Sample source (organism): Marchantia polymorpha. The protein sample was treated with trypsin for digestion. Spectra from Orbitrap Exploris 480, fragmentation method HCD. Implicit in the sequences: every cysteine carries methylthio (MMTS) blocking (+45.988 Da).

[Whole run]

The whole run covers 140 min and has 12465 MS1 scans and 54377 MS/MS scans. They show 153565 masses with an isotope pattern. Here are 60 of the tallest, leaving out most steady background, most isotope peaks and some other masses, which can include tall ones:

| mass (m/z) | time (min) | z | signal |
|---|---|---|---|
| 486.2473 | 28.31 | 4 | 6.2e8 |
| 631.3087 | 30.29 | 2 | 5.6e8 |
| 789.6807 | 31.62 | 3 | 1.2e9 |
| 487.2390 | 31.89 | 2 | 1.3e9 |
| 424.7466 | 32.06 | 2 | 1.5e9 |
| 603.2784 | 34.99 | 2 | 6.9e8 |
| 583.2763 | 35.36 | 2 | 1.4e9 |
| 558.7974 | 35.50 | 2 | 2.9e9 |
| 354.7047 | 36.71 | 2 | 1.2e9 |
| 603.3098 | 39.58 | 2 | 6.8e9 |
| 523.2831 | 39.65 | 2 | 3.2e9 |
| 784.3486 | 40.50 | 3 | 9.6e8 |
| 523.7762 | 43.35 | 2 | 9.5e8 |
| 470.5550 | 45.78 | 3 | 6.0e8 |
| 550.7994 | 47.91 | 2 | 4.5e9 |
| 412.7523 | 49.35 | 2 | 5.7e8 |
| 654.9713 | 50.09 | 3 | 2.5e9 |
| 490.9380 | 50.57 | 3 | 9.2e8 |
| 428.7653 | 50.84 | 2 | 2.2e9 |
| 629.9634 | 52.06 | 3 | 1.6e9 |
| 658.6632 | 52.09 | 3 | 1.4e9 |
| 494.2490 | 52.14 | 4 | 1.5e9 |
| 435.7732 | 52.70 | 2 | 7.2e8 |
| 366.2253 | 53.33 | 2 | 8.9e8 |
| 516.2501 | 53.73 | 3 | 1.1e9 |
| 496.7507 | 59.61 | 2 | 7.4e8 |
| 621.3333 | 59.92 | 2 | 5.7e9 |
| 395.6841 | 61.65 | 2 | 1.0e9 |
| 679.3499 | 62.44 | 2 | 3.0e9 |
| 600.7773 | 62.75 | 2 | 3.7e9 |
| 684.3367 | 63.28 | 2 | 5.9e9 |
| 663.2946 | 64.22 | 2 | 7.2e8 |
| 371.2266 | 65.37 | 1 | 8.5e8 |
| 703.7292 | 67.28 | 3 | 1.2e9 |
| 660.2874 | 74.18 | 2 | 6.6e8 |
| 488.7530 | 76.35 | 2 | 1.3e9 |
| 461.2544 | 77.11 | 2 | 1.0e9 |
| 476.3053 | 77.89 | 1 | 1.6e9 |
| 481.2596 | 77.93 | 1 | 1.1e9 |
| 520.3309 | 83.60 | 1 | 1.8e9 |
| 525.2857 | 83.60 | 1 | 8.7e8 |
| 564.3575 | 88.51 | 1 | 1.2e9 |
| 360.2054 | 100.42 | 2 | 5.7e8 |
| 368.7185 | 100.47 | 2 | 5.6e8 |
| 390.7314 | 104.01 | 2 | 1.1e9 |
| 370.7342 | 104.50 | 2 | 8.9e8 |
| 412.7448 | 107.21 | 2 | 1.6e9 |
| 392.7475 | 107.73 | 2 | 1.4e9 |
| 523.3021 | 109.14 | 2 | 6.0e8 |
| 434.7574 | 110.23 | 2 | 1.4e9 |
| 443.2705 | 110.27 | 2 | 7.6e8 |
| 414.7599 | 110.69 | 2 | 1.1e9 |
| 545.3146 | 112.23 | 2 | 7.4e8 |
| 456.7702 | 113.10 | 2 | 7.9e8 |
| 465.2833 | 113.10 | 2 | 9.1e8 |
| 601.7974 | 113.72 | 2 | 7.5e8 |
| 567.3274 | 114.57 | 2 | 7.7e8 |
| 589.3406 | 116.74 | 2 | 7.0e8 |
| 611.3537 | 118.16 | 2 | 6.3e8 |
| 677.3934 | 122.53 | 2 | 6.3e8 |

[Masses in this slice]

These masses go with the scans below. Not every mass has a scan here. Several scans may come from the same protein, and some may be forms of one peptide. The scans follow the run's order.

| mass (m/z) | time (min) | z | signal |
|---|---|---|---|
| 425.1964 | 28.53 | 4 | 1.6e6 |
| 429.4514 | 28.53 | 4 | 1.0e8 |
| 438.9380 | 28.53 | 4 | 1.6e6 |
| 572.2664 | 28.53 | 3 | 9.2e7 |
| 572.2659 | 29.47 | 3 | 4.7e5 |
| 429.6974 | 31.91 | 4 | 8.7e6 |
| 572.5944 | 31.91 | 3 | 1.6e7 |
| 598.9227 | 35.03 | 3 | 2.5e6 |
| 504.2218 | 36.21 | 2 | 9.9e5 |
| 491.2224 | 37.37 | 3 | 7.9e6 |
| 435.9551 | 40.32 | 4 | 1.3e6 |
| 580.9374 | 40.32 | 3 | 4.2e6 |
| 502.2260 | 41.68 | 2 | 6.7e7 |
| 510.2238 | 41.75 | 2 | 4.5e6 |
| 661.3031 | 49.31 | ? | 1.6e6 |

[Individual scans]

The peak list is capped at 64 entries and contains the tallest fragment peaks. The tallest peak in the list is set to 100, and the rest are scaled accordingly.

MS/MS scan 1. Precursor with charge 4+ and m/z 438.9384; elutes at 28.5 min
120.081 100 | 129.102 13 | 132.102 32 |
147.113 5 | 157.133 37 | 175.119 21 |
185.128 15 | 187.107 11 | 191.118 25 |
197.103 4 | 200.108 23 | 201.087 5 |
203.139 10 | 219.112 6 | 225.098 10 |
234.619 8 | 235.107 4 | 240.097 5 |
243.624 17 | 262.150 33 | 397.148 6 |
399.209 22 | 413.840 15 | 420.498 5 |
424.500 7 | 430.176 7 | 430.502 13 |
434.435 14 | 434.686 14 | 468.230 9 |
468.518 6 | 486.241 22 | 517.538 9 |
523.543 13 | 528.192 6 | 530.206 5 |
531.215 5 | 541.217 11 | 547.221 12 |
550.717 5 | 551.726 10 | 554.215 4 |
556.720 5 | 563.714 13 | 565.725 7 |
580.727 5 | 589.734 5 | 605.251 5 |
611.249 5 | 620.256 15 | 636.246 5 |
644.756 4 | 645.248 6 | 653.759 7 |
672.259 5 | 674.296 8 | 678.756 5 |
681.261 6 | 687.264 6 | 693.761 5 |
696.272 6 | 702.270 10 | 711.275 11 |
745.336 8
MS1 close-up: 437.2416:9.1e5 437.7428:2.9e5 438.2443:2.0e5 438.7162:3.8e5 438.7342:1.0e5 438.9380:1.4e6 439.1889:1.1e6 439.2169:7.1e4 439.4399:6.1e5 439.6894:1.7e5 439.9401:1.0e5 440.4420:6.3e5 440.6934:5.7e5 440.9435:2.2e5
ID: unidentified

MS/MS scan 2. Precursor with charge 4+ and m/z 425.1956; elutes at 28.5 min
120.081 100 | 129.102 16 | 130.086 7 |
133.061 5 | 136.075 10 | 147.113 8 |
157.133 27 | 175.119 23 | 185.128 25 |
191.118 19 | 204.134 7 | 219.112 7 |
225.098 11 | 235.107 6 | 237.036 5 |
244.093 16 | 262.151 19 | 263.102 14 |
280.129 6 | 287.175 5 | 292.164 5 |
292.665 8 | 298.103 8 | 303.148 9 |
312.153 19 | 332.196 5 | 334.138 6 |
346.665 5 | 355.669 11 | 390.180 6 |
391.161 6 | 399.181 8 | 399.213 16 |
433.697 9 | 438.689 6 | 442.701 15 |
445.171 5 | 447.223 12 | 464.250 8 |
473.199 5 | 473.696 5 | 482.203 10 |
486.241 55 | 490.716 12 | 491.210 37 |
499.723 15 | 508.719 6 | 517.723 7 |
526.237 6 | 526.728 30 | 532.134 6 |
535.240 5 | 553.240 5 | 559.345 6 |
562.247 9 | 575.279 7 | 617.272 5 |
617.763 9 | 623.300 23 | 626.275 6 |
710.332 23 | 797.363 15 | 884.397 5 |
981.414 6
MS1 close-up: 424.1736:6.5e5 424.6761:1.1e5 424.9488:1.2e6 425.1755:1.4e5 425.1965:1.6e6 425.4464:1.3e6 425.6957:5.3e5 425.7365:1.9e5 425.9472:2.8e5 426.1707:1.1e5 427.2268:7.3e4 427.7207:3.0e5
ID: no confident match

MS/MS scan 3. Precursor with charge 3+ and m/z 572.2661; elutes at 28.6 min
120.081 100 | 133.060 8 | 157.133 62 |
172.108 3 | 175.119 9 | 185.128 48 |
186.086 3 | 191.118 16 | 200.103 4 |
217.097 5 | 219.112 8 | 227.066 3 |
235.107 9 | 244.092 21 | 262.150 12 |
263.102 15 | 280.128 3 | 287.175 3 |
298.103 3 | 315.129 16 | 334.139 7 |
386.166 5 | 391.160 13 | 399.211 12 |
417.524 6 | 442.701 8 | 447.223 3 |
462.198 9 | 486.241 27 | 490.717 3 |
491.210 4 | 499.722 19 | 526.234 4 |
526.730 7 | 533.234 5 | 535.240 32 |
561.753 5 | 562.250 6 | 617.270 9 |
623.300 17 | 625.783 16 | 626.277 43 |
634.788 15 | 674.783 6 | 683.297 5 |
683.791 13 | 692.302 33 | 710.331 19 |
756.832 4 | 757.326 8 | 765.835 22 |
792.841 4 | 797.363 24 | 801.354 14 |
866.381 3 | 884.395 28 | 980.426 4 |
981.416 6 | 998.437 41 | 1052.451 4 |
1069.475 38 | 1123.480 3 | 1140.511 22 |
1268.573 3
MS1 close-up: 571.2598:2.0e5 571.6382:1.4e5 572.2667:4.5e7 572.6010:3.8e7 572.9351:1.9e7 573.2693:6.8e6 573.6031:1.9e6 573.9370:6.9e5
ID: LAFDQAANSSSHSHSR, 99%
Annotated peaks:
120.081 100 (imm(F)) | 133.060 8 (unassigned) | 157.133 62 (a2) |
172.108 3 (internal QA-CO) | 175.119 9 (y1) | 185.128 48 (b2) |
186.086 3 (internal AN) | 191.118 16 (internal AF-CO) | 200.103 4 (internal QA) |
217.097 5 (unassigned) | 219.112 8 (internal AF) | 227.066 3 (unassigned) |
235.107 9 (internal FD-CO) | 244.092 21 (internal DQ) | 262.150 12 (y2) |
263.102 15 (internal FD) | 280.128 3 (unassigned) | 287.175 3 (unassigned) |
298.103 3 (unassigned) | 315.129 16 (internal DQA) | 334.139 7 (internal AFD) |
386.166 5 (internal DQAA) | 391.160 13 (internal FDQ) | 399.211 12 (y3) |
417.524 6 (unassigned) | 442.701 8 (y8(2+)) | 447.223 3 (b4) |
462.198 9 (internal AFDQ) | 486.241 27 (y4) | 490.717 3 (y9-H2O(2+)) |
491.210 4 (y9-NH3(2+)) | 499.722 19 (y9(2+)) | 526.234 4 (y10-H2O(2+)) |
526.730 7 (y10-NH3(2+)) | 533.234 5 (unassigned) | 535.240 32 (y10(2+)) |
561.753 5 (y11-H2O(2+)) | 562.250 6 (y11-NH3(2+)) | 617.270 9 (unassigned) |
623.300 17 (y5) | 625.783 16 (y12-H2O(2+)) | 626.277 43 (y12-NH3(2+)) |
634.788 15 (y12(2+)) | 674.783 6 (unassigned) | 683.297 5 (y13-H2O(2+)) |
683.791 13 (y13-NH3(2+)) | 692.302 33 (y13(2+)) | 710.331 19 (y6) |
756.832 4 (y14-H2O(2+)) | 757.326 8 (y14-NH3(2+)) | 765.835 22 (y14(2+)) |
792.841 4 (y15-NH3(2+)) | 797.363 24 (y7) | 801.354 14 (y15(2+)) |
866.381 3 (y8-H2O) | 884.395 28 (y8) | 980.426 4 (y9-H2O) |
981.416 6 (y9-NH3) | 998.437 41 (y9) | 1052.451 4 (y10-NH3) |
1069.475 38 (y10) | 1123.480 3 (y11-NH3) | 1140.511 22 (y11) |
1268.573 3 (y12)

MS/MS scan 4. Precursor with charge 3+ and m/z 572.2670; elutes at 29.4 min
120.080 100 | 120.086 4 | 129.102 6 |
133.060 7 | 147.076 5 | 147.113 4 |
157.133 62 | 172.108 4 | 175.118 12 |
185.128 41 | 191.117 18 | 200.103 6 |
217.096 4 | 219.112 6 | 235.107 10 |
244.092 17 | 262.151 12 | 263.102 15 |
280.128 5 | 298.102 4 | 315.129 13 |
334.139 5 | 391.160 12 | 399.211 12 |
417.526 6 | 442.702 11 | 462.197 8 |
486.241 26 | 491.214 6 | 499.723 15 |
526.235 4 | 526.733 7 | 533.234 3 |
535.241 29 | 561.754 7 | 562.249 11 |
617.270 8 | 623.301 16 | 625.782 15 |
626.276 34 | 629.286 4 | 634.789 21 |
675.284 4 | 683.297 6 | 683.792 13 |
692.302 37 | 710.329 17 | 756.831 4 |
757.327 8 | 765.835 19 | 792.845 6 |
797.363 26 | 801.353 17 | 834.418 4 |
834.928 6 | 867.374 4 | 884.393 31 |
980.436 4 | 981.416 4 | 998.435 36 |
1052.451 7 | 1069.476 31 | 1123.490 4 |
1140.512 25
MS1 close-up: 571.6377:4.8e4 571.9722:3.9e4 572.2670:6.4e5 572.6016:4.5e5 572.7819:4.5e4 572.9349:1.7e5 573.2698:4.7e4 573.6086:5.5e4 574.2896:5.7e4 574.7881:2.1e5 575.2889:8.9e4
Same precursor as scan 3. Recurring here: that scan's y9(2+), y10, y10(2+), y11, y12(2+), y13(2+), y14(2+) and y15(2+).
ID: LAFDQAANSSSHSHSR, 99%
Annotated peaks:
120.080 100 (imm(F)) | 120.086 4 (unassigned) | 129.102 6 (unassigned) |
133.060 7 (unassigned) | 147.076 5 (unassigned) | 147.113 4 (unassigned) |
157.133 62 (a2) | 172.108 4 (internal QA-CO) | 175.118 12 (y1) |
185.128 41 (b2) | 191.117 18 (internal AF-CO) | 200.103 6 (internal QA) |
217.096 4 (unassigned) | 219.112 6 (internal AF) | 235.107 10 (internal FD-CO) |
244.092 17 (internal DQ) | 262.151 12 (y2) | 263.102 15 (internal FD) |
280.128 5 (unassigned) | 298.102 4 (unassigned) | 315.129 13 (internal DQA) |
334.139 5 (internal AFD) | 391.160 12 (internal FDQ) | 399.211 12 (y3) |
417.526 6 (unassigned) | 442.702 11 (y8(2+)) | 462.197 8 (internal AFDQ) |
486.241 26 (y4) | 491.214 6 (y9-NH3(2+)) | 499.723 15 (y9(2+)) |
526.235 4 (y10-H2O(2+)) | 526.733 7 (y10-NH3(2+)) | 533.234 3 (unassigned) |
535.241 29 (y10(2+)) | 561.754 7 (y11-H2O(2+)) | 562.249 11 (y11-NH3(2+)) |
617.270 8 (unassigned) | 623.301 16 (y5) | 625.782 15 (y12-H2O(2+)) |
626.276 34 (y12-NH3(2+)) | 629.286 4 (b6-NH3) | 634.789 21 (y12(2+)) |
675.284 4 (unassigned) | 683.297 6 (y13-H2O(2+)) | 683.792 13 (y13-NH3(2+)) |
692.302 37 (y13(2+)) | 710.329 17 (y6) | 756.831 4 (y14-H2O(2+)) |
757.327 8 (y14-NH3(2+)) | 765.835 19 (y14(2+)) | 792.845 6 (y15-NH3(2+)) |
797.363 26 (y7) | 801.353 17 (y15(2+)) | 834.418 4 (unassigned) |
834.928 6 (unassigned) | 867.374 4 (y8-NH3) | 884.393 31 (y8) |
980.436 4 (y9-H2O) | 981.416 4 (y9-NH3) | 998.435 36 (y9) |
1052.451 7 (y10-NH3) | 1069.476 31 (y10) | 1123.490 4 (y11-NH3) |
1140.512 25 (y11)

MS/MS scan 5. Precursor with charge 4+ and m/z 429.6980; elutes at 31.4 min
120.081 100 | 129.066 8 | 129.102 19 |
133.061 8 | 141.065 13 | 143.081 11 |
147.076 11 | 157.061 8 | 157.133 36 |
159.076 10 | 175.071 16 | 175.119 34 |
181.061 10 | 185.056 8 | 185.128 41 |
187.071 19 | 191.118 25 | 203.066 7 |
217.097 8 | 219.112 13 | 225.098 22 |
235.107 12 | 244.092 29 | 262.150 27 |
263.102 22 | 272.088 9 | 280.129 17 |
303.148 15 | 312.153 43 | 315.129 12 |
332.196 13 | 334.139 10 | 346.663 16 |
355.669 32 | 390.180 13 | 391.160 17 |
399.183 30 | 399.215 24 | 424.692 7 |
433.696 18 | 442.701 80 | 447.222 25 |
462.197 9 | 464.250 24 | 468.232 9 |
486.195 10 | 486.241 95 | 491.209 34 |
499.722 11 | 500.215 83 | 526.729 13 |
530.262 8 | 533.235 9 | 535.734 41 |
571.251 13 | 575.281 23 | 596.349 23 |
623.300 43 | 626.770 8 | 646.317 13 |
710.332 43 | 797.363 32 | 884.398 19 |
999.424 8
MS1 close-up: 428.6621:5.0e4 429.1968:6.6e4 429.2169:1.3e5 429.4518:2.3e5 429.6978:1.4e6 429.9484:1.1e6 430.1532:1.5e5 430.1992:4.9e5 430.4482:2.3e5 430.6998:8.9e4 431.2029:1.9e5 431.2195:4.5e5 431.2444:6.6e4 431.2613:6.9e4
Against scan 4, this peptide measures about 0.98 Da heavier. Shared peaks include that scan's y1, y2, y4, y5, y6, y7, y8 and y8(2+). Shifted by that mass, divided by the ion's charge: scan 4's y9 to 999.42, y9(2+) to 500.22, y10(2+) to 535.73.
ID: LAFDQAAN[+0.9840]SSSHSHSR, 99%
Annotated peaks:
120.081 100 (imm(F)) | 129.066 8 (unassigned) | 129.102 19 (unassigned) |
133.061 8 (unassigned) | 141.065 13 (unassigned) | 143.081 11 (internal AA) |
147.076 11 (internal SS-CO) | 157.061 8 (internal SS-H2O) | 157.133 36 (a2) |
159.076 10 (internal AN[+0.9840]-CO) | 175.071 16 (internal SS) | 175.119 34 (y1) |
181.061 10 (unassigned) | 185.056 8 (internal N[+0.9840]S-H2O) | 185.128 41 (b2) |
187.071 19 (internal AN[+0.9840]) | 191.118 25 (internal AF-CO) | 203.066 7 (internal N[+0.9840]S) |
217.097 8 (unassigned) | 219.112 13 (internal AF) | 225.098 22 (internal SH) |
235.107 12 (internal FD-CO) | 244.092 29 (internal DQ) | 262.150 27 (y2) |
263.102 22 (internal FD) | 272.088 9 (unassigned) | 280.129 17 (unassigned) |
303.148 15 (y5-H2O(2+)) | 312.153 43 (y5(2+)) | 315.129 12 (internal DQA) |
332.196 13 (b3) | 334.139 10 (internal AFD) | 346.663 16 (y6-H2O(2+)) |
355.669 32 (y6(2+)) | 390.180 13 (y7-H2O(2+)) | 391.160 17 (internal FDQ) |
399.183 30 (y7(2+)) | 399.215 24 (unassigned) | 424.692 7 (unassigned) |
433.696 18 (y8-H2O(2+)) | 442.701 80 (y8(2+)) | 447.222 25 (b4) |
462.197 9 (y13(3+)) | 464.250 24 (unassigned) | 468.232 9 (y4-H2O) |
486.195 10 (unassigned) | 486.241 95 (y4) | 491.209 34 (y9-H2O(2+)) |
499.722 11 (unassigned) | 500.215 83 (y9(2+)) | 526.729 13 (y10-H2O(2+)) |
530.262 8 (unassigned) | 533.235 9 (unassigned) | 535.734 41 (y10(2+)) |
571.251 13 (y11(2+)) | 575.281 23 (b5) | 596.349 23 (unassigned) |
623.300 43 (y5) | 626.770 8 (y12-NH3(2+)) | 646.317 13 (b6) |
710.332 43 (y6) | 797.363 32 (y7) | 884.398 19 (y8) |
999.424 8 (y9)

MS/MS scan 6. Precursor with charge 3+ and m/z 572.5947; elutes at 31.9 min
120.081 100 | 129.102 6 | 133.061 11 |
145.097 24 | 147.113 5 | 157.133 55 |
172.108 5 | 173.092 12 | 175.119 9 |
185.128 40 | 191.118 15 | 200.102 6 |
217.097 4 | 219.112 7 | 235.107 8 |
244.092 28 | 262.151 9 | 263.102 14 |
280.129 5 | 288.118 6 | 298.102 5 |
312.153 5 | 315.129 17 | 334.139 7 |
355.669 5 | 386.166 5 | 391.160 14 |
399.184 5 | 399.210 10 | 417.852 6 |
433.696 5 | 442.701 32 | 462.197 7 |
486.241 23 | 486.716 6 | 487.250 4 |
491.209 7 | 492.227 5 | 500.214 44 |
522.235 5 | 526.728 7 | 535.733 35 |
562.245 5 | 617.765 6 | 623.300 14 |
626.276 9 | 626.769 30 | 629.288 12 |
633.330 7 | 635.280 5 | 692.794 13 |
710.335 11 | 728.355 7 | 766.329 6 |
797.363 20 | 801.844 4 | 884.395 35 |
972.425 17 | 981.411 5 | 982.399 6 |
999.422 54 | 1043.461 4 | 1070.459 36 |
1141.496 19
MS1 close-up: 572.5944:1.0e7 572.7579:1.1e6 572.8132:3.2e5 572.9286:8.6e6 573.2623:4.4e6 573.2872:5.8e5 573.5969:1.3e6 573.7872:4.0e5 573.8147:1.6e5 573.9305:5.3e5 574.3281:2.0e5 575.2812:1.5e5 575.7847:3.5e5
Same neutral mass as scan 5, at another charge. The peaks in common include that scan's y7, y7(2+), y8, y8(2+), y9, y9(2+), y10(2+) and y13(3+).
ID: LAFDQAAN[+0.9840]SSSHSHSR, 99%
Annotated peaks:
120.081 100 (imm(F)) | 129.102 6 (unassigned) | 133.061 11 (unassigned) |
145.097 24 (unassigned) | 147.113 5 (unassigned) | 157.133 55 (a2) |
172.108 5 (internal QA-CO) | 173.092 12 (unassigned) | 175.119 9 (y1) |
185.128 40 (b2) | 191.118 15 (internal AF-CO) | 200.102 6 (internal QA) |
217.097 4 (unassigned) | 219.112 7 (internal AF) | 235.107 8 (internal FD-CO) |
244.092 28 (internal DQ) | 262.151 9 (y2) | 263.102 14 (internal FD) |
280.129 5 (unassigned) | 288.118 6 (unassigned) | 298.102 5 (unassigned) |
312.153 5 (y5(2+)) | 315.129 17 (internal DQA) | 334.139 7 (internal AFD) |
355.669 5 (y6(2+)) | 386.166 5 (internal DQAA) | 391.160 14 (internal FDQ) |
399.184 5 (y7(2+)) | 399.210 10 (y3) | 417.852 6 (unassigned) |
433.696 5 (y8-H2O(2+)) | 442.701 32 (y8(2+)) | 462.197 7 (y13(3+)) |
486.241 23 (y4) | 486.716 6 (unassigned) | 487.250 4 (unassigned) |
491.209 7 (y9-H2O(2+)) | 492.227 5 (unassigned) | 500.214 44 (y9(2+)) |
522.235 5 (unassigned) | 526.728 7 (y10-H2O(2+)) | 535.733 35 (y10(2+)) |
562.245 5 (y11-H2O(2+)) | 617.765 6 (unassigned) | 623.300 14 (y5) |
626.276 9 (y12-H2O(2+)) | 626.769 30 (y12-NH3(2+)) | 629.288 12 (b6-NH3) |
633.330 7 (unassigned) | 635.280 5 (y12(2+)) | 692.794 13 (y13(2+)) |
710.335 11 (y6) | 728.355 7 (unassigned) | 766.329 6 (y14(2+)) |
797.363 20 (y7) | 801.844 4 (y15(2+)) | 884.395 35 (y8) |
972.425 17 (unassigned) | 981.411 5 (y9-H2O) | 982.399 6 (y9-NH3) |
999.422 54 (y9) | 1043.461 4 (unassigned) | 1070.459 36 (y10) |
1141.496 19 (y11)

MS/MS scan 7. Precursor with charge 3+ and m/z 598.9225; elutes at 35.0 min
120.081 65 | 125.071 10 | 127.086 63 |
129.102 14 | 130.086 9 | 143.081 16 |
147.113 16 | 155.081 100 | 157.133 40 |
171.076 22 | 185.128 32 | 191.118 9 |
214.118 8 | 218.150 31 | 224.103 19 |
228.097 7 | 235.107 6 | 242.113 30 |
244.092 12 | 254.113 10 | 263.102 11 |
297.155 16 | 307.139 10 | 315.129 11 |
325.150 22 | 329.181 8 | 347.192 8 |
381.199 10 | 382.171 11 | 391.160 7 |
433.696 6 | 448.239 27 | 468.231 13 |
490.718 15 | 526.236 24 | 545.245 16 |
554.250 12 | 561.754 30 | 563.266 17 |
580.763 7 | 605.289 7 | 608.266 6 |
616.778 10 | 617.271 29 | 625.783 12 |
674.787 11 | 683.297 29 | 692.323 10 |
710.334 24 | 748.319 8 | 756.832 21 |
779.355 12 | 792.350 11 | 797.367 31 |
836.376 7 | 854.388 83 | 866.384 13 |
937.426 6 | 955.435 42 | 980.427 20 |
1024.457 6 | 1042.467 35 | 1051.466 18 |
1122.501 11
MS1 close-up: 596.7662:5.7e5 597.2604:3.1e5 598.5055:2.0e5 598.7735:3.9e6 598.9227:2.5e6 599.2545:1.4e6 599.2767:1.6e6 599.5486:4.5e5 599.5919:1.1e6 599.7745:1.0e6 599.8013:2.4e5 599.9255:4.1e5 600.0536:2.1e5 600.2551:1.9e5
ID: LAFDQAANSSSHSHS[+79.9663]R, 85%; else LAFDQAANSSSHS[+79.9663]HSR, 10%
Too few site-determining ions to place the modification firmly.
Annotated peaks (best match):
120.081 65 (imm(F)) | 125.071 10 (unassigned) | 127.086 63 (unassigned) |
129.102 14 (unassigned) | 130.086 9 (unassigned) | 143.081 16 (unassigned) |
147.113 16 (unassigned) | 155.081 100 (unassigned) | 157.133 40 (a2) |
171.076 22 (unassigned) | 185.128 32 (b2) | 191.118 9 (unassigned) |
214.118 8 (unassigned) | 218.150 31 (unassigned) | 224.103 19 (unassigned) |
228.097 7 (unassigned) | 235.107 6 (unassigned) | 242.113 30 (unassigned) |
244.092 12 (unassigned) | 254.113 10 (unassigned) | 263.102 11 (unassigned) |
297.155 16 (unassigned) | 307.139 10 (unassigned) | 315.129 11 (internal DQA) |
325.150 22 (unassigned) | 329.181 8 (unassigned) | 347.192 8 (unassigned) |
381.199 10 (y3-H3PO4) | 382.171 11 (unassigned) | 391.160 7 (internal FDQ) |
433.696 6 (y8-H3PO4(2+)) | 448.239 27 (unassigned) | 468.231 13 (y4-H3PO4) |
490.718 15 (y9-H3PO4(2+)) | 526.236 24 (y10-H3PO4(2+)) | 545.245 16 (unassigned) |
554.250 12 (unassigned) | 561.754 30 (y11-H3PO4(2+)) | 563.266 17 (unassigned) |
580.763 7 (unassigned) | 605.289 7 (y5-H3PO4) | 608.266 6 (unassigned) |
616.778 10 (unassigned) | 617.271 29 (unassigned) | 625.783 12 (y12-H3PO4(2+)) |
674.787 11 (y12(2+)) | 683.297 29 (y13-H3PO4(2+)) | 692.323 10 (y6-H3PO4) |
710.334 24 (unassigned) | 748.319 8 (unassigned) | 756.832 21 (y14-H3PO4(2+)) |
779.355 12 (y7-H3PO4) | 792.350 11 (y15-H3PO4(2+)) | 797.367 31 (unassigned) |
836.376 7 (unassigned) | 854.388 83 (unassigned) | 866.384 13 (y8-H3PO4) |
937.426 6 (unassigned) | 955.435 42 (unassigned) | 980.427 20 (y9-H3PO4) |
1024.457 6 (unassigned) | 1042.467 35 (unassigned) | 1051.466 18 (y10-H3PO4) |
1122.501 11 (y11-H3PO4)

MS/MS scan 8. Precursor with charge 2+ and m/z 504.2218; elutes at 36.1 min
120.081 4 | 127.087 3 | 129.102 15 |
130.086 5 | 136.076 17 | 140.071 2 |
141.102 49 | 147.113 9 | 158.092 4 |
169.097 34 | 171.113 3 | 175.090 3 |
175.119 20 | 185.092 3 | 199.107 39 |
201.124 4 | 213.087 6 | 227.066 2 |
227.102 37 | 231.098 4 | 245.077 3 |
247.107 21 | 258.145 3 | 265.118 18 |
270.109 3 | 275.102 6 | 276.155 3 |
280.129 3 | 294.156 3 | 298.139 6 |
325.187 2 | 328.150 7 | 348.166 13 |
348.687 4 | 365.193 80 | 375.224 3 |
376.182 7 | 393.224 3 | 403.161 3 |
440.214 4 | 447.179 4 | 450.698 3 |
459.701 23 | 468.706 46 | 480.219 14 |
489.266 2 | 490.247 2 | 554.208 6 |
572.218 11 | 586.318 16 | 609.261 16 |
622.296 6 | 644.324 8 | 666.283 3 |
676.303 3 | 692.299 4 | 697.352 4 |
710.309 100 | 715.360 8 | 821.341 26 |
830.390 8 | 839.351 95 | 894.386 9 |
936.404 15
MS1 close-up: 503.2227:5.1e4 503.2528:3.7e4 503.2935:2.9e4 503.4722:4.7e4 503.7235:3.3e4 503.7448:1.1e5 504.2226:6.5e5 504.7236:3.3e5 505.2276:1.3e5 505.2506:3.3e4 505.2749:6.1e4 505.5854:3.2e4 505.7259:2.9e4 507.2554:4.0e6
ID: APETEDW[+3.9949]R, 90%
Annotated peaks:
120.081 4 (unassigned) | 127.087 3 (unassigned) | 129.102 15 (unassigned) |
130.086 5 (unassigned) | 136.076 17 (unassigned) | 140.071 2 (unassigned) |
141.102 49 (a2) | 147.113 9 (unassigned) | 158.092 4 (y1-NH3) |
169.097 34 (b2) | 171.113 3 (unassigned) | 175.090 3 (unassigned) |
175.119 20 (y1) | 185.092 3 (unassigned) | 199.107 39 (internal PE-CO) |
201.124 4 (unassigned) | 213.087 6 (internal ET-H2O) | 227.066 2 (internal ED-H2O) |
227.102 37 (internal PE) | 231.098 4 (internal ET) | 245.077 3 (internal ED) |
247.107 21 (unassigned) | 258.145 3 (unassigned) | 265.118 18 (unassigned) |
270.109 3 (unassigned) | 275.102 6 (unassigned) | 276.155 3 (unassigned) |
280.129 3 (b3-H2O) | 294.156 3 (unassigned) | 298.139 6 (b3) |
325.187 2 (unassigned) | 328.150 7 (internal PET) | 348.166 13 (y2-NH3) |
348.687 4 (unassigned) | 365.193 80 (y2) | 375.224 3 (unassigned) |
376.182 7 (unassigned) | 393.224 3 (unassigned) | 403.161 3 (unassigned) |
440.214 4 (unassigned) | 447.179 4 (unassigned) | 450.698 3 (unassigned) |
459.701 23 (y7-H2O(2+)) | 468.706 46 (y7(2+)) | 480.219 14 (y3) |
489.266 2 (unassigned) | 490.247 2 (unassigned) | 554.208 6 (unassigned) |
572.218 11 (internal PETED) | 586.318 16 (unassigned) | 609.261 16 (y4) |
622.296 6 (unassigned) | 644.324 8 (unassigned) | 666.283 3 (unassigned) |
676.303 3 (unassigned) | 692.299 4 (y5-H2O) | 697.352 4 (unassigned) |
710.309 100 (y5) | 715.360 8 (unassigned) | 821.341 26 (y6-H2O) |
830.390 8 (unassigned) | 839.351 95 (y6) | 894.386 9 (unassigned) |
936.404 15 (y7)

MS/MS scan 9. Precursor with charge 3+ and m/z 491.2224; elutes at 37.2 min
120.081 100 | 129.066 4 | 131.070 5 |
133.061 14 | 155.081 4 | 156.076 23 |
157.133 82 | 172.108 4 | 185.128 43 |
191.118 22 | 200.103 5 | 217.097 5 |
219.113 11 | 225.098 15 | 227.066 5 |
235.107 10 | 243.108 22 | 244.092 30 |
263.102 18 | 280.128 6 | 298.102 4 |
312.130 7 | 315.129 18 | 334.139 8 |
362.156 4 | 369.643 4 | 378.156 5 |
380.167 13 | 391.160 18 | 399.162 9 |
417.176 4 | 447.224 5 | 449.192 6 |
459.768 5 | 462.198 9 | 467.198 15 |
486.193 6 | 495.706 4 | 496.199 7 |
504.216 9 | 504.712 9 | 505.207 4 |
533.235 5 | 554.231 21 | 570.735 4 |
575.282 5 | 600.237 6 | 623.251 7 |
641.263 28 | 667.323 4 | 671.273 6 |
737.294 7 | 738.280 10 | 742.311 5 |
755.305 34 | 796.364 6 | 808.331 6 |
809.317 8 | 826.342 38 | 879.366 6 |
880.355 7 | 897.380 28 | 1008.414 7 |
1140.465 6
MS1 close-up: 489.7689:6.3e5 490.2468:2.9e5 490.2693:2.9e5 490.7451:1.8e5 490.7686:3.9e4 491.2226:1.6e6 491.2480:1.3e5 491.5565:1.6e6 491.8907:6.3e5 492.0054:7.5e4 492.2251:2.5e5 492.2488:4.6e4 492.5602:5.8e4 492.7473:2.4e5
Relative to scan 3, the neutral mass is about 243.13 Da lighter. Recurring here: that scan's b2 and b4. Moved by the same mass: scan 3's y3 to 156.08 (y1 here), y4 to 243.11 (y2 here), y5 to 380.17 (y3 here), y6 to 467.20 (y4 here), y7 to 554.23 (y5 here).
ID: LAFDQAANSSSHSH, 99%
Annotated peaks:
120.081 100 (imm(F)) | 129.066 4 (unassigned) | 131.070 5 (unassigned) |
133.061 14 (unassigned) | 155.081 4 (unassigned) | 156.076 23 (y1) |
157.133 82 (a2) | 172.108 4 (internal QA-CO) | 185.128 43 (b2) |
191.118 22 (internal AF-CO) | 200.103 5 (internal QA) | 217.097 5 (unassigned) |
219.113 11 (internal AF) | 225.098 15 (y2-H2O) | 227.066 5 (unassigned) |
235.107 10 (internal FD-CO) | 243.108 22 (y2) | 244.092 30 (internal DQ) |
263.102 18 (internal FD) | 280.128 6 (unassigned) | 298.102 4 (unassigned) |
312.130 7 (y6-H2O(2+)) | 315.129 18 (internal DQA) | 334.139 8 (internal AFD) |
362.156 4 (y3-H2O) | 369.643 4 (y7-NH3(2+)) | 378.156 5 (y7(2+)) |
380.167 13 (y3) | 391.160 18 (internal FDQ) | 399.162 9 (internal SSSH) |
417.176 4 (unassigned) | 447.224 5 (b4) | 449.192 6 (y9(2+)) |
459.768 5 (unassigned) | 462.198 9 (internal AFDQ) | 467.198 15 (y4) |
486.193 6 (unassigned) | 495.706 4 (unassigned) | 496.199 7 (unassigned) |
504.216 9 (y10-H2O(2+)) | 504.712 9 (y10-NH3(2+)) | 505.207 4 (unassigned) |
533.235 5 (unassigned) | 554.231 21 (y5) | 570.735 4 (y11(2+)) |
575.282 5 (b5) | 600.237 6 (unassigned) | 623.251 7 (y6-H2O) |
641.263 28 (y6) | 667.323 4 (unassigned) | 671.273 6 (y13-NH3(2+)) |
737.294 7 (y7-H2O) | 738.280 10 (y7-NH3) | 742.311 5 (unassigned) |
755.305 34 (y7) | 796.364 6 (unassigned) | 808.331 6 (y8-H2O) |
809.317 8 (y8-NH3) | 826.342 38 (y8) | 879.366 6 (y9-H2O) |
880.355 7 (y9-NH3) | 897.380 28 (y9) | 1008.414 7 (y10-NH3) |
1140.465 6 (y11)

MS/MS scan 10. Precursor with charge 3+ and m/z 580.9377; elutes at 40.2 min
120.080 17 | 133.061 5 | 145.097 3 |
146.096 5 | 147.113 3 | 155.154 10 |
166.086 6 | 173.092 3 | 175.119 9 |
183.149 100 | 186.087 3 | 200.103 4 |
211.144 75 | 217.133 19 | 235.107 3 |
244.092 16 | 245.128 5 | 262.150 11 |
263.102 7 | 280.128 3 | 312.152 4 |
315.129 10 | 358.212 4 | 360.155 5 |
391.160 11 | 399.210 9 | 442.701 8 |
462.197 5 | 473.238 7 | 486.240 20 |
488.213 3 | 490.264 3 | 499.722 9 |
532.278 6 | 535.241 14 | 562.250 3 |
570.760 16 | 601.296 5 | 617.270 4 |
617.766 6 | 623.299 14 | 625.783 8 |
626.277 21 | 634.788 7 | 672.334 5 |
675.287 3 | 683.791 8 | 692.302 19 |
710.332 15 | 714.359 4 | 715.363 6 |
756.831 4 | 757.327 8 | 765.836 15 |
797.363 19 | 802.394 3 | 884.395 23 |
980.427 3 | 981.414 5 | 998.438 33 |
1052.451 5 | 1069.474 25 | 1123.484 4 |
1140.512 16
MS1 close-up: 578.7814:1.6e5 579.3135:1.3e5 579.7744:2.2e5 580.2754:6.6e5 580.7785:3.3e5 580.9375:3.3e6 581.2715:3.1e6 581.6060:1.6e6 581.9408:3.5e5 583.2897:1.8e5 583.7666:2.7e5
Relative to scan 4, this peptide measures about 26.01 Da heavier. Recurring here: that scan's y9, y9(2+), y10, y10(2+), y11, y12(2+), y13(2+) and y14(2+). Shifted by that mass: that scan's b2 to 211.14.
ID: [+26.0157]-LAFDQAANSSSHSHSR, 85%; else something unlisted, 15%
Annotated peaks:
120.080 17 (imm(F)) | 133.061 5 (unassigned) | 145.097 3 (unassigned) |
146.096 5 (unassigned) | 147.113 3 (unassigned) | 155.154 10 (unassigned) |
166.086 6 (unassigned) | 173.092 3 (unassigned) | 175.119 9 (y1) |
183.149 100 (a2) | 186.087 3 (internal AN) | 200.103 4 (internal QA) |
211.144 75 (b2) | 217.133 19 (unassigned) | 235.107 3 (internal FD-CO) |
244.092 16 (internal DQ) | 245.128 5 (unassigned) | 262.150 11 (y2) |
263.102 7 (internal FD) | 280.128 3 (unassigned) | 312.152 4 (y5(2+)) |
315.129 10 (internal DQA) | 358.212 4 (b3) | 360.155 5 (unassigned) |
391.160 11 (internal FDQ) | 399.210 9 (y3) | 442.701 8 (y8(2+)) |
462.197 5 (internal AFDQ) | 473.238 7 (b4) | 486.240 20 (y4) |
488.213 3 (unassigned) | 490.264 3 (unassigned) | 499.722 9 (y9(2+)) |
532.278 6 (unassigned) | 535.241 14 (y10(2+)) | 562.250 3 (y11-NH3(2+)) |
570.760 16 (y11(2+)) | 601.296 5 (b5) | 617.270 4 (unassigned) |
617.766 6 (unassigned) | 623.299 14 (y5) | 625.783 8 (y12-H2O(2+)) |
626.277 21 (y12-NH3(2+)) | 634.788 7 (y12(2+)) | 672.334 5 (b6) |
675.287 3 (unassigned) | 683.791 8 (y13-NH3(2+)) | 692.302 19 (y13(2+)) |
710.332 15 (y6) | 714.359 4 (unassigned) | 715.363 6 (unassigned) |
756.831 4 (y14-H2O(2+)) | 757.327 8 (y14-NH3(2+)) | 765.836 15 (y14(2+)) |
797.363 19 (y7) | 802.394 3 (unassigned) | 884.395 23 (y8) |
980.427 3 (y9-H2O) | 981.414 5 (y9-NH3) | 998.438 33 (y9) |
1052.451 5 (y10-NH3) | 1069.474 25 (y10) | 1123.484 4 (y11-NH3) |
1140.512 16 (y11)

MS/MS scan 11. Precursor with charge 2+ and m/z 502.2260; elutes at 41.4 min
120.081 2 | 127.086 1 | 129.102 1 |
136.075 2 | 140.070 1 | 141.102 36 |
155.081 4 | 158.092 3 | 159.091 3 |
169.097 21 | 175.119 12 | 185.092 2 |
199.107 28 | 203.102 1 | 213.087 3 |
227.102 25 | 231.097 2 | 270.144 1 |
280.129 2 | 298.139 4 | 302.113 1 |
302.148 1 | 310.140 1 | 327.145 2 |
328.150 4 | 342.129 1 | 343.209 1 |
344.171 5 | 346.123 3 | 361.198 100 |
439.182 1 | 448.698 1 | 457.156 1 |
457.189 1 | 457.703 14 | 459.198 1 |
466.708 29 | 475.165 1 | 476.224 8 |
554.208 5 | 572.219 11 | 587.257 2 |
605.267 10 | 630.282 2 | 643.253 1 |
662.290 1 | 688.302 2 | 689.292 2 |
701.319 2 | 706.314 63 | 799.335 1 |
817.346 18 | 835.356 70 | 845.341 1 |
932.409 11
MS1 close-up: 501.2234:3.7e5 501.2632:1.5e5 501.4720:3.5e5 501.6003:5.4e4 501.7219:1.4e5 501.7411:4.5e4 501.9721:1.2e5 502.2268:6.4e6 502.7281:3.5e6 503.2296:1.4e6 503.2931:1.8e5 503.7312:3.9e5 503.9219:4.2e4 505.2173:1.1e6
Compared with scan 8, this peptide measures about 3.99 Da lighter. Recurring here: that scan's b2, b3 and y1. Shifted by that mass: scan 8's y2 to 361.20, y3 to 476.22, y4 to 605.27, y5 to 706.31, y6 to 835.36.
ID: APETEDWR, 99%
Annotated peaks:
120.081 2 (unassigned) | 127.086 1 (unassigned) | 129.102 1 (unassigned) |
136.075 2 (unassigned) | 140.070 1 (unassigned) | 141.102 36 (a2) |
155.081 4 (unassigned) | 158.092 3 (y1-NH3) | 159.091 3 (imm(W)) |
169.097 21 (b2) | 175.119 12 (y1) | 185.092 2 (unassigned) |
199.107 28 (internal PE-CO) | 203.102 1 (internal ET-CO) | 213.087 3 (internal ET-H2O) |
227.102 25 (internal PE) | 231.097 2 (internal ET) | 270.144 1 (a3) |
280.129 2 (b3-H2O) | 298.139 4 (b3) | 302.113 1 (internal DW) |
302.148 1 (unassigned) | 310.140 1 (internal PET-H2O) | 327.145 2 (unassigned) |
328.150 4 (internal PET) | 342.129 1 (unassigned) | 343.209 1 (unassigned) |
344.171 5 (y2-NH3) | 346.123 3 (internal TED) | 361.198 100 (y2) |
439.182 1 (unassigned) | 448.698 1 (unassigned) | 457.156 1 (unassigned) |
457.189 1 (internal PETE) | 457.703 14 (y7-H2O(2+)) | 459.198 1 (y3-NH3) |
466.708 29 (y7(2+)) | 475.165 1 (internal ETED) | 476.224 8 (y3) |
554.208 5 (unassigned) | 572.219 11 (internal PETED) | 587.257 2 (y4-H2O) |
605.267 10 (y4) | 630.282 2 (unassigned) | 643.253 1 (b6) |
662.290 1 (unassigned) | 688.302 2 (y5-H2O) | 689.292 2 (y5-NH3) |
701.319 2 (unassigned) | 706.314 63 (y5) | 799.335 1 (unassigned) |
817.346 18 (y6-H2O) | 835.356 70 (y6) | 845.341 1 (unassigned) |
932.409 11 (y7)

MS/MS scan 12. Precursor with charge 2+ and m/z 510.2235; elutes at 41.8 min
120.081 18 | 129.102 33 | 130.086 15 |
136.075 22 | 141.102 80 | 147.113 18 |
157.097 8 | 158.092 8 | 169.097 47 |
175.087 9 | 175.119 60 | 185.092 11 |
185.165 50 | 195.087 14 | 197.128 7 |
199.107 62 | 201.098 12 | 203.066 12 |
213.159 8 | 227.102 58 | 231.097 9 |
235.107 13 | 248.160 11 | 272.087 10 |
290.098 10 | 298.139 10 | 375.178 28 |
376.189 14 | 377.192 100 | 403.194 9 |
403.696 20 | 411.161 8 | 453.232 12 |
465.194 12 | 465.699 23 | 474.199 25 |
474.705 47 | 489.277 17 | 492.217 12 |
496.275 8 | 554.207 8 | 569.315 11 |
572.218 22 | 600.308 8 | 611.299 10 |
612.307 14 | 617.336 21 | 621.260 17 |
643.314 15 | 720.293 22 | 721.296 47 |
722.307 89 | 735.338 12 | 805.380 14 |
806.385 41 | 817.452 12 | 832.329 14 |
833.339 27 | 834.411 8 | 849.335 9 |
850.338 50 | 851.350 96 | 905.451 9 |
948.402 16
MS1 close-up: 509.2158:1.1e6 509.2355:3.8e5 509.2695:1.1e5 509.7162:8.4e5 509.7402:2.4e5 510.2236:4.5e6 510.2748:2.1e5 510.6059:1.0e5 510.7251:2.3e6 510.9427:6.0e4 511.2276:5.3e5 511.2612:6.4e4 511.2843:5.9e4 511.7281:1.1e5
Compared with scan 11, this peptide measures about 16.00 Da heavier. The peaks in common include that scan's b2, b3 and y1. Shifted by that mass: that scan's y2 to 377.19, y3 to 492.22, y4 to 621.26, y5 to 722.31, y6 to 851.35.
ID: APETEDW[+15.9949]R, 90%
Annotated peaks:
120.081 18 (unassigned) | 129.102 33 (unassigned) | 130.086 15 (unassigned) |
136.075 22 (unassigned) | 141.102 80 (a2) | 147.113 18 (unassigned) |
157.097 8 (unassigned) | 158.092 8 (y1-NH3) | 169.097 47 (b2) |
175.087 9 (unassigned) | 175.119 60 (y1) | 185.092 11 (unassigned) |
185.165 50 (unassigned) | 195.087 14 (unassigned) | 197.128 7 (unassigned) |
199.107 62 (internal PE-CO) | 201.098 12 (unassigned) | 203.066 12 (unassigned) |
213.159 8 (unassigned) | 227.102 58 (internal PE) | 231.097 9 (internal ET) |
235.107 13 (unassigned) | 248.160 11 (unassigned) | 272.087 10 (unassigned) |
290.098 10 (unassigned) | 298.139 10 (b3) | 375.178 28 (unassigned) |
376.189 14 (unassigned) | 377.192 100 (y2) | 403.194 9 (unassigned) |
403.696 20 (unassigned) | 411.161 8 (unassigned) | 453.232 12 (unassigned) |
465.194 12 (unassigned) | 465.699 23 (y7-H2O(2+)) | 474.199 25 (unassigned) |
474.705 47 (y7(2+)) | 489.277 17 (unassigned) | 492.217 12 (y3) |
496.275 8 (unassigned) | 554.207 8 (unassigned) | 569.315 11 (unassigned) |
572.218 22 (internal PETED) | 600.308 8 (unassigned) | 611.299 10 (unassigned) |
612.307 14 (unassigned) | 617.336 21 (unassigned) | 621.260 17 (y4) |
643.314 15 (unassigned) | 720.293 22 (unassigned) | 721.296 47 (unassigned) |
722.307 89 (y5) | 735.338 12 (unassigned) | 805.380 14 (unassigned) |
806.385 41 (unassigned) | 817.452 12 (unassigned) | 832.329 14 (unassigned) |
833.339 27 (y6-H2O) | 834.411 8 (unassigned) | 849.335 9 (unassigned) |
850.338 50 (unassigned) | 851.350 96 (y6) | 905.451 9 (unassigned) |
948.402 16 (y7)

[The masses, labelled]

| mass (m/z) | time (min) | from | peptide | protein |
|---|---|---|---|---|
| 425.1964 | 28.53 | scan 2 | unassigned | - |
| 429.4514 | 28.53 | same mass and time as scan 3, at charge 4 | LAFDQAANSSSHSHSR | dynamin GTPase (A0A176WGT2) |
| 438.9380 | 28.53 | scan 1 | unassigned | - |
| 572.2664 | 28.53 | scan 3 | LAFDQAANSSSHSHSR | dynamin GTPase (A0A176WGT2) |
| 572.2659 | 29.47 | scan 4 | LAFDQAANSSSHSHSR | dynamin GTPase (A0A176WGT2) |
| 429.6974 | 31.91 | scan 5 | LAFDQAAN[+0.9840]SSSHSHSR | dynamin GTPase (A0A176WGT2) |
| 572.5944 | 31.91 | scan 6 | LAFDQAAN[+0.9840]SSSHSHSR | dynamin GTPase (A0A176WGT2) |
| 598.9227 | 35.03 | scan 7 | LAFDQAANSSSHSHS[+79.9663]R (site uncertain) | dynamin GTPase (A0A176WGT2) |
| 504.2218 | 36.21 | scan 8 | APETEDW[+3.9949]R | dynamin GTPase (A0A176WGT2) |
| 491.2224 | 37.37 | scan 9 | LAFDQAANSSSHSH | dynamin GTPase (A0A176WGT2) |
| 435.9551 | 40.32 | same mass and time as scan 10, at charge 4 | [+26.0157]-LAFDQAANSSSHSHSR | dynamin GTPase (A0A176WGT2) |
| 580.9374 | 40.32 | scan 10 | [+26.0157]-LAFDQAANSSSHSHSR | dynamin GTPase (A0A176WGT2) |
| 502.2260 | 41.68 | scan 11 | APETEDWR | dynamin GTPase (A0A176WGT2) |
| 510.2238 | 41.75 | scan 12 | APETEDW[+15.9949]R | dynamin GTPase (A0A176WGT2) |
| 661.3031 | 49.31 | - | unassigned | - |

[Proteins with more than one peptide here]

- Scans 3, 4, 5, 6, 7, 8, 9, 10, 11 and 12: 3 peptides of dynamin GTPase (AXG93_1838s1110, A0A176WGT2). These scans cover residues 877-900 of its 955 residues.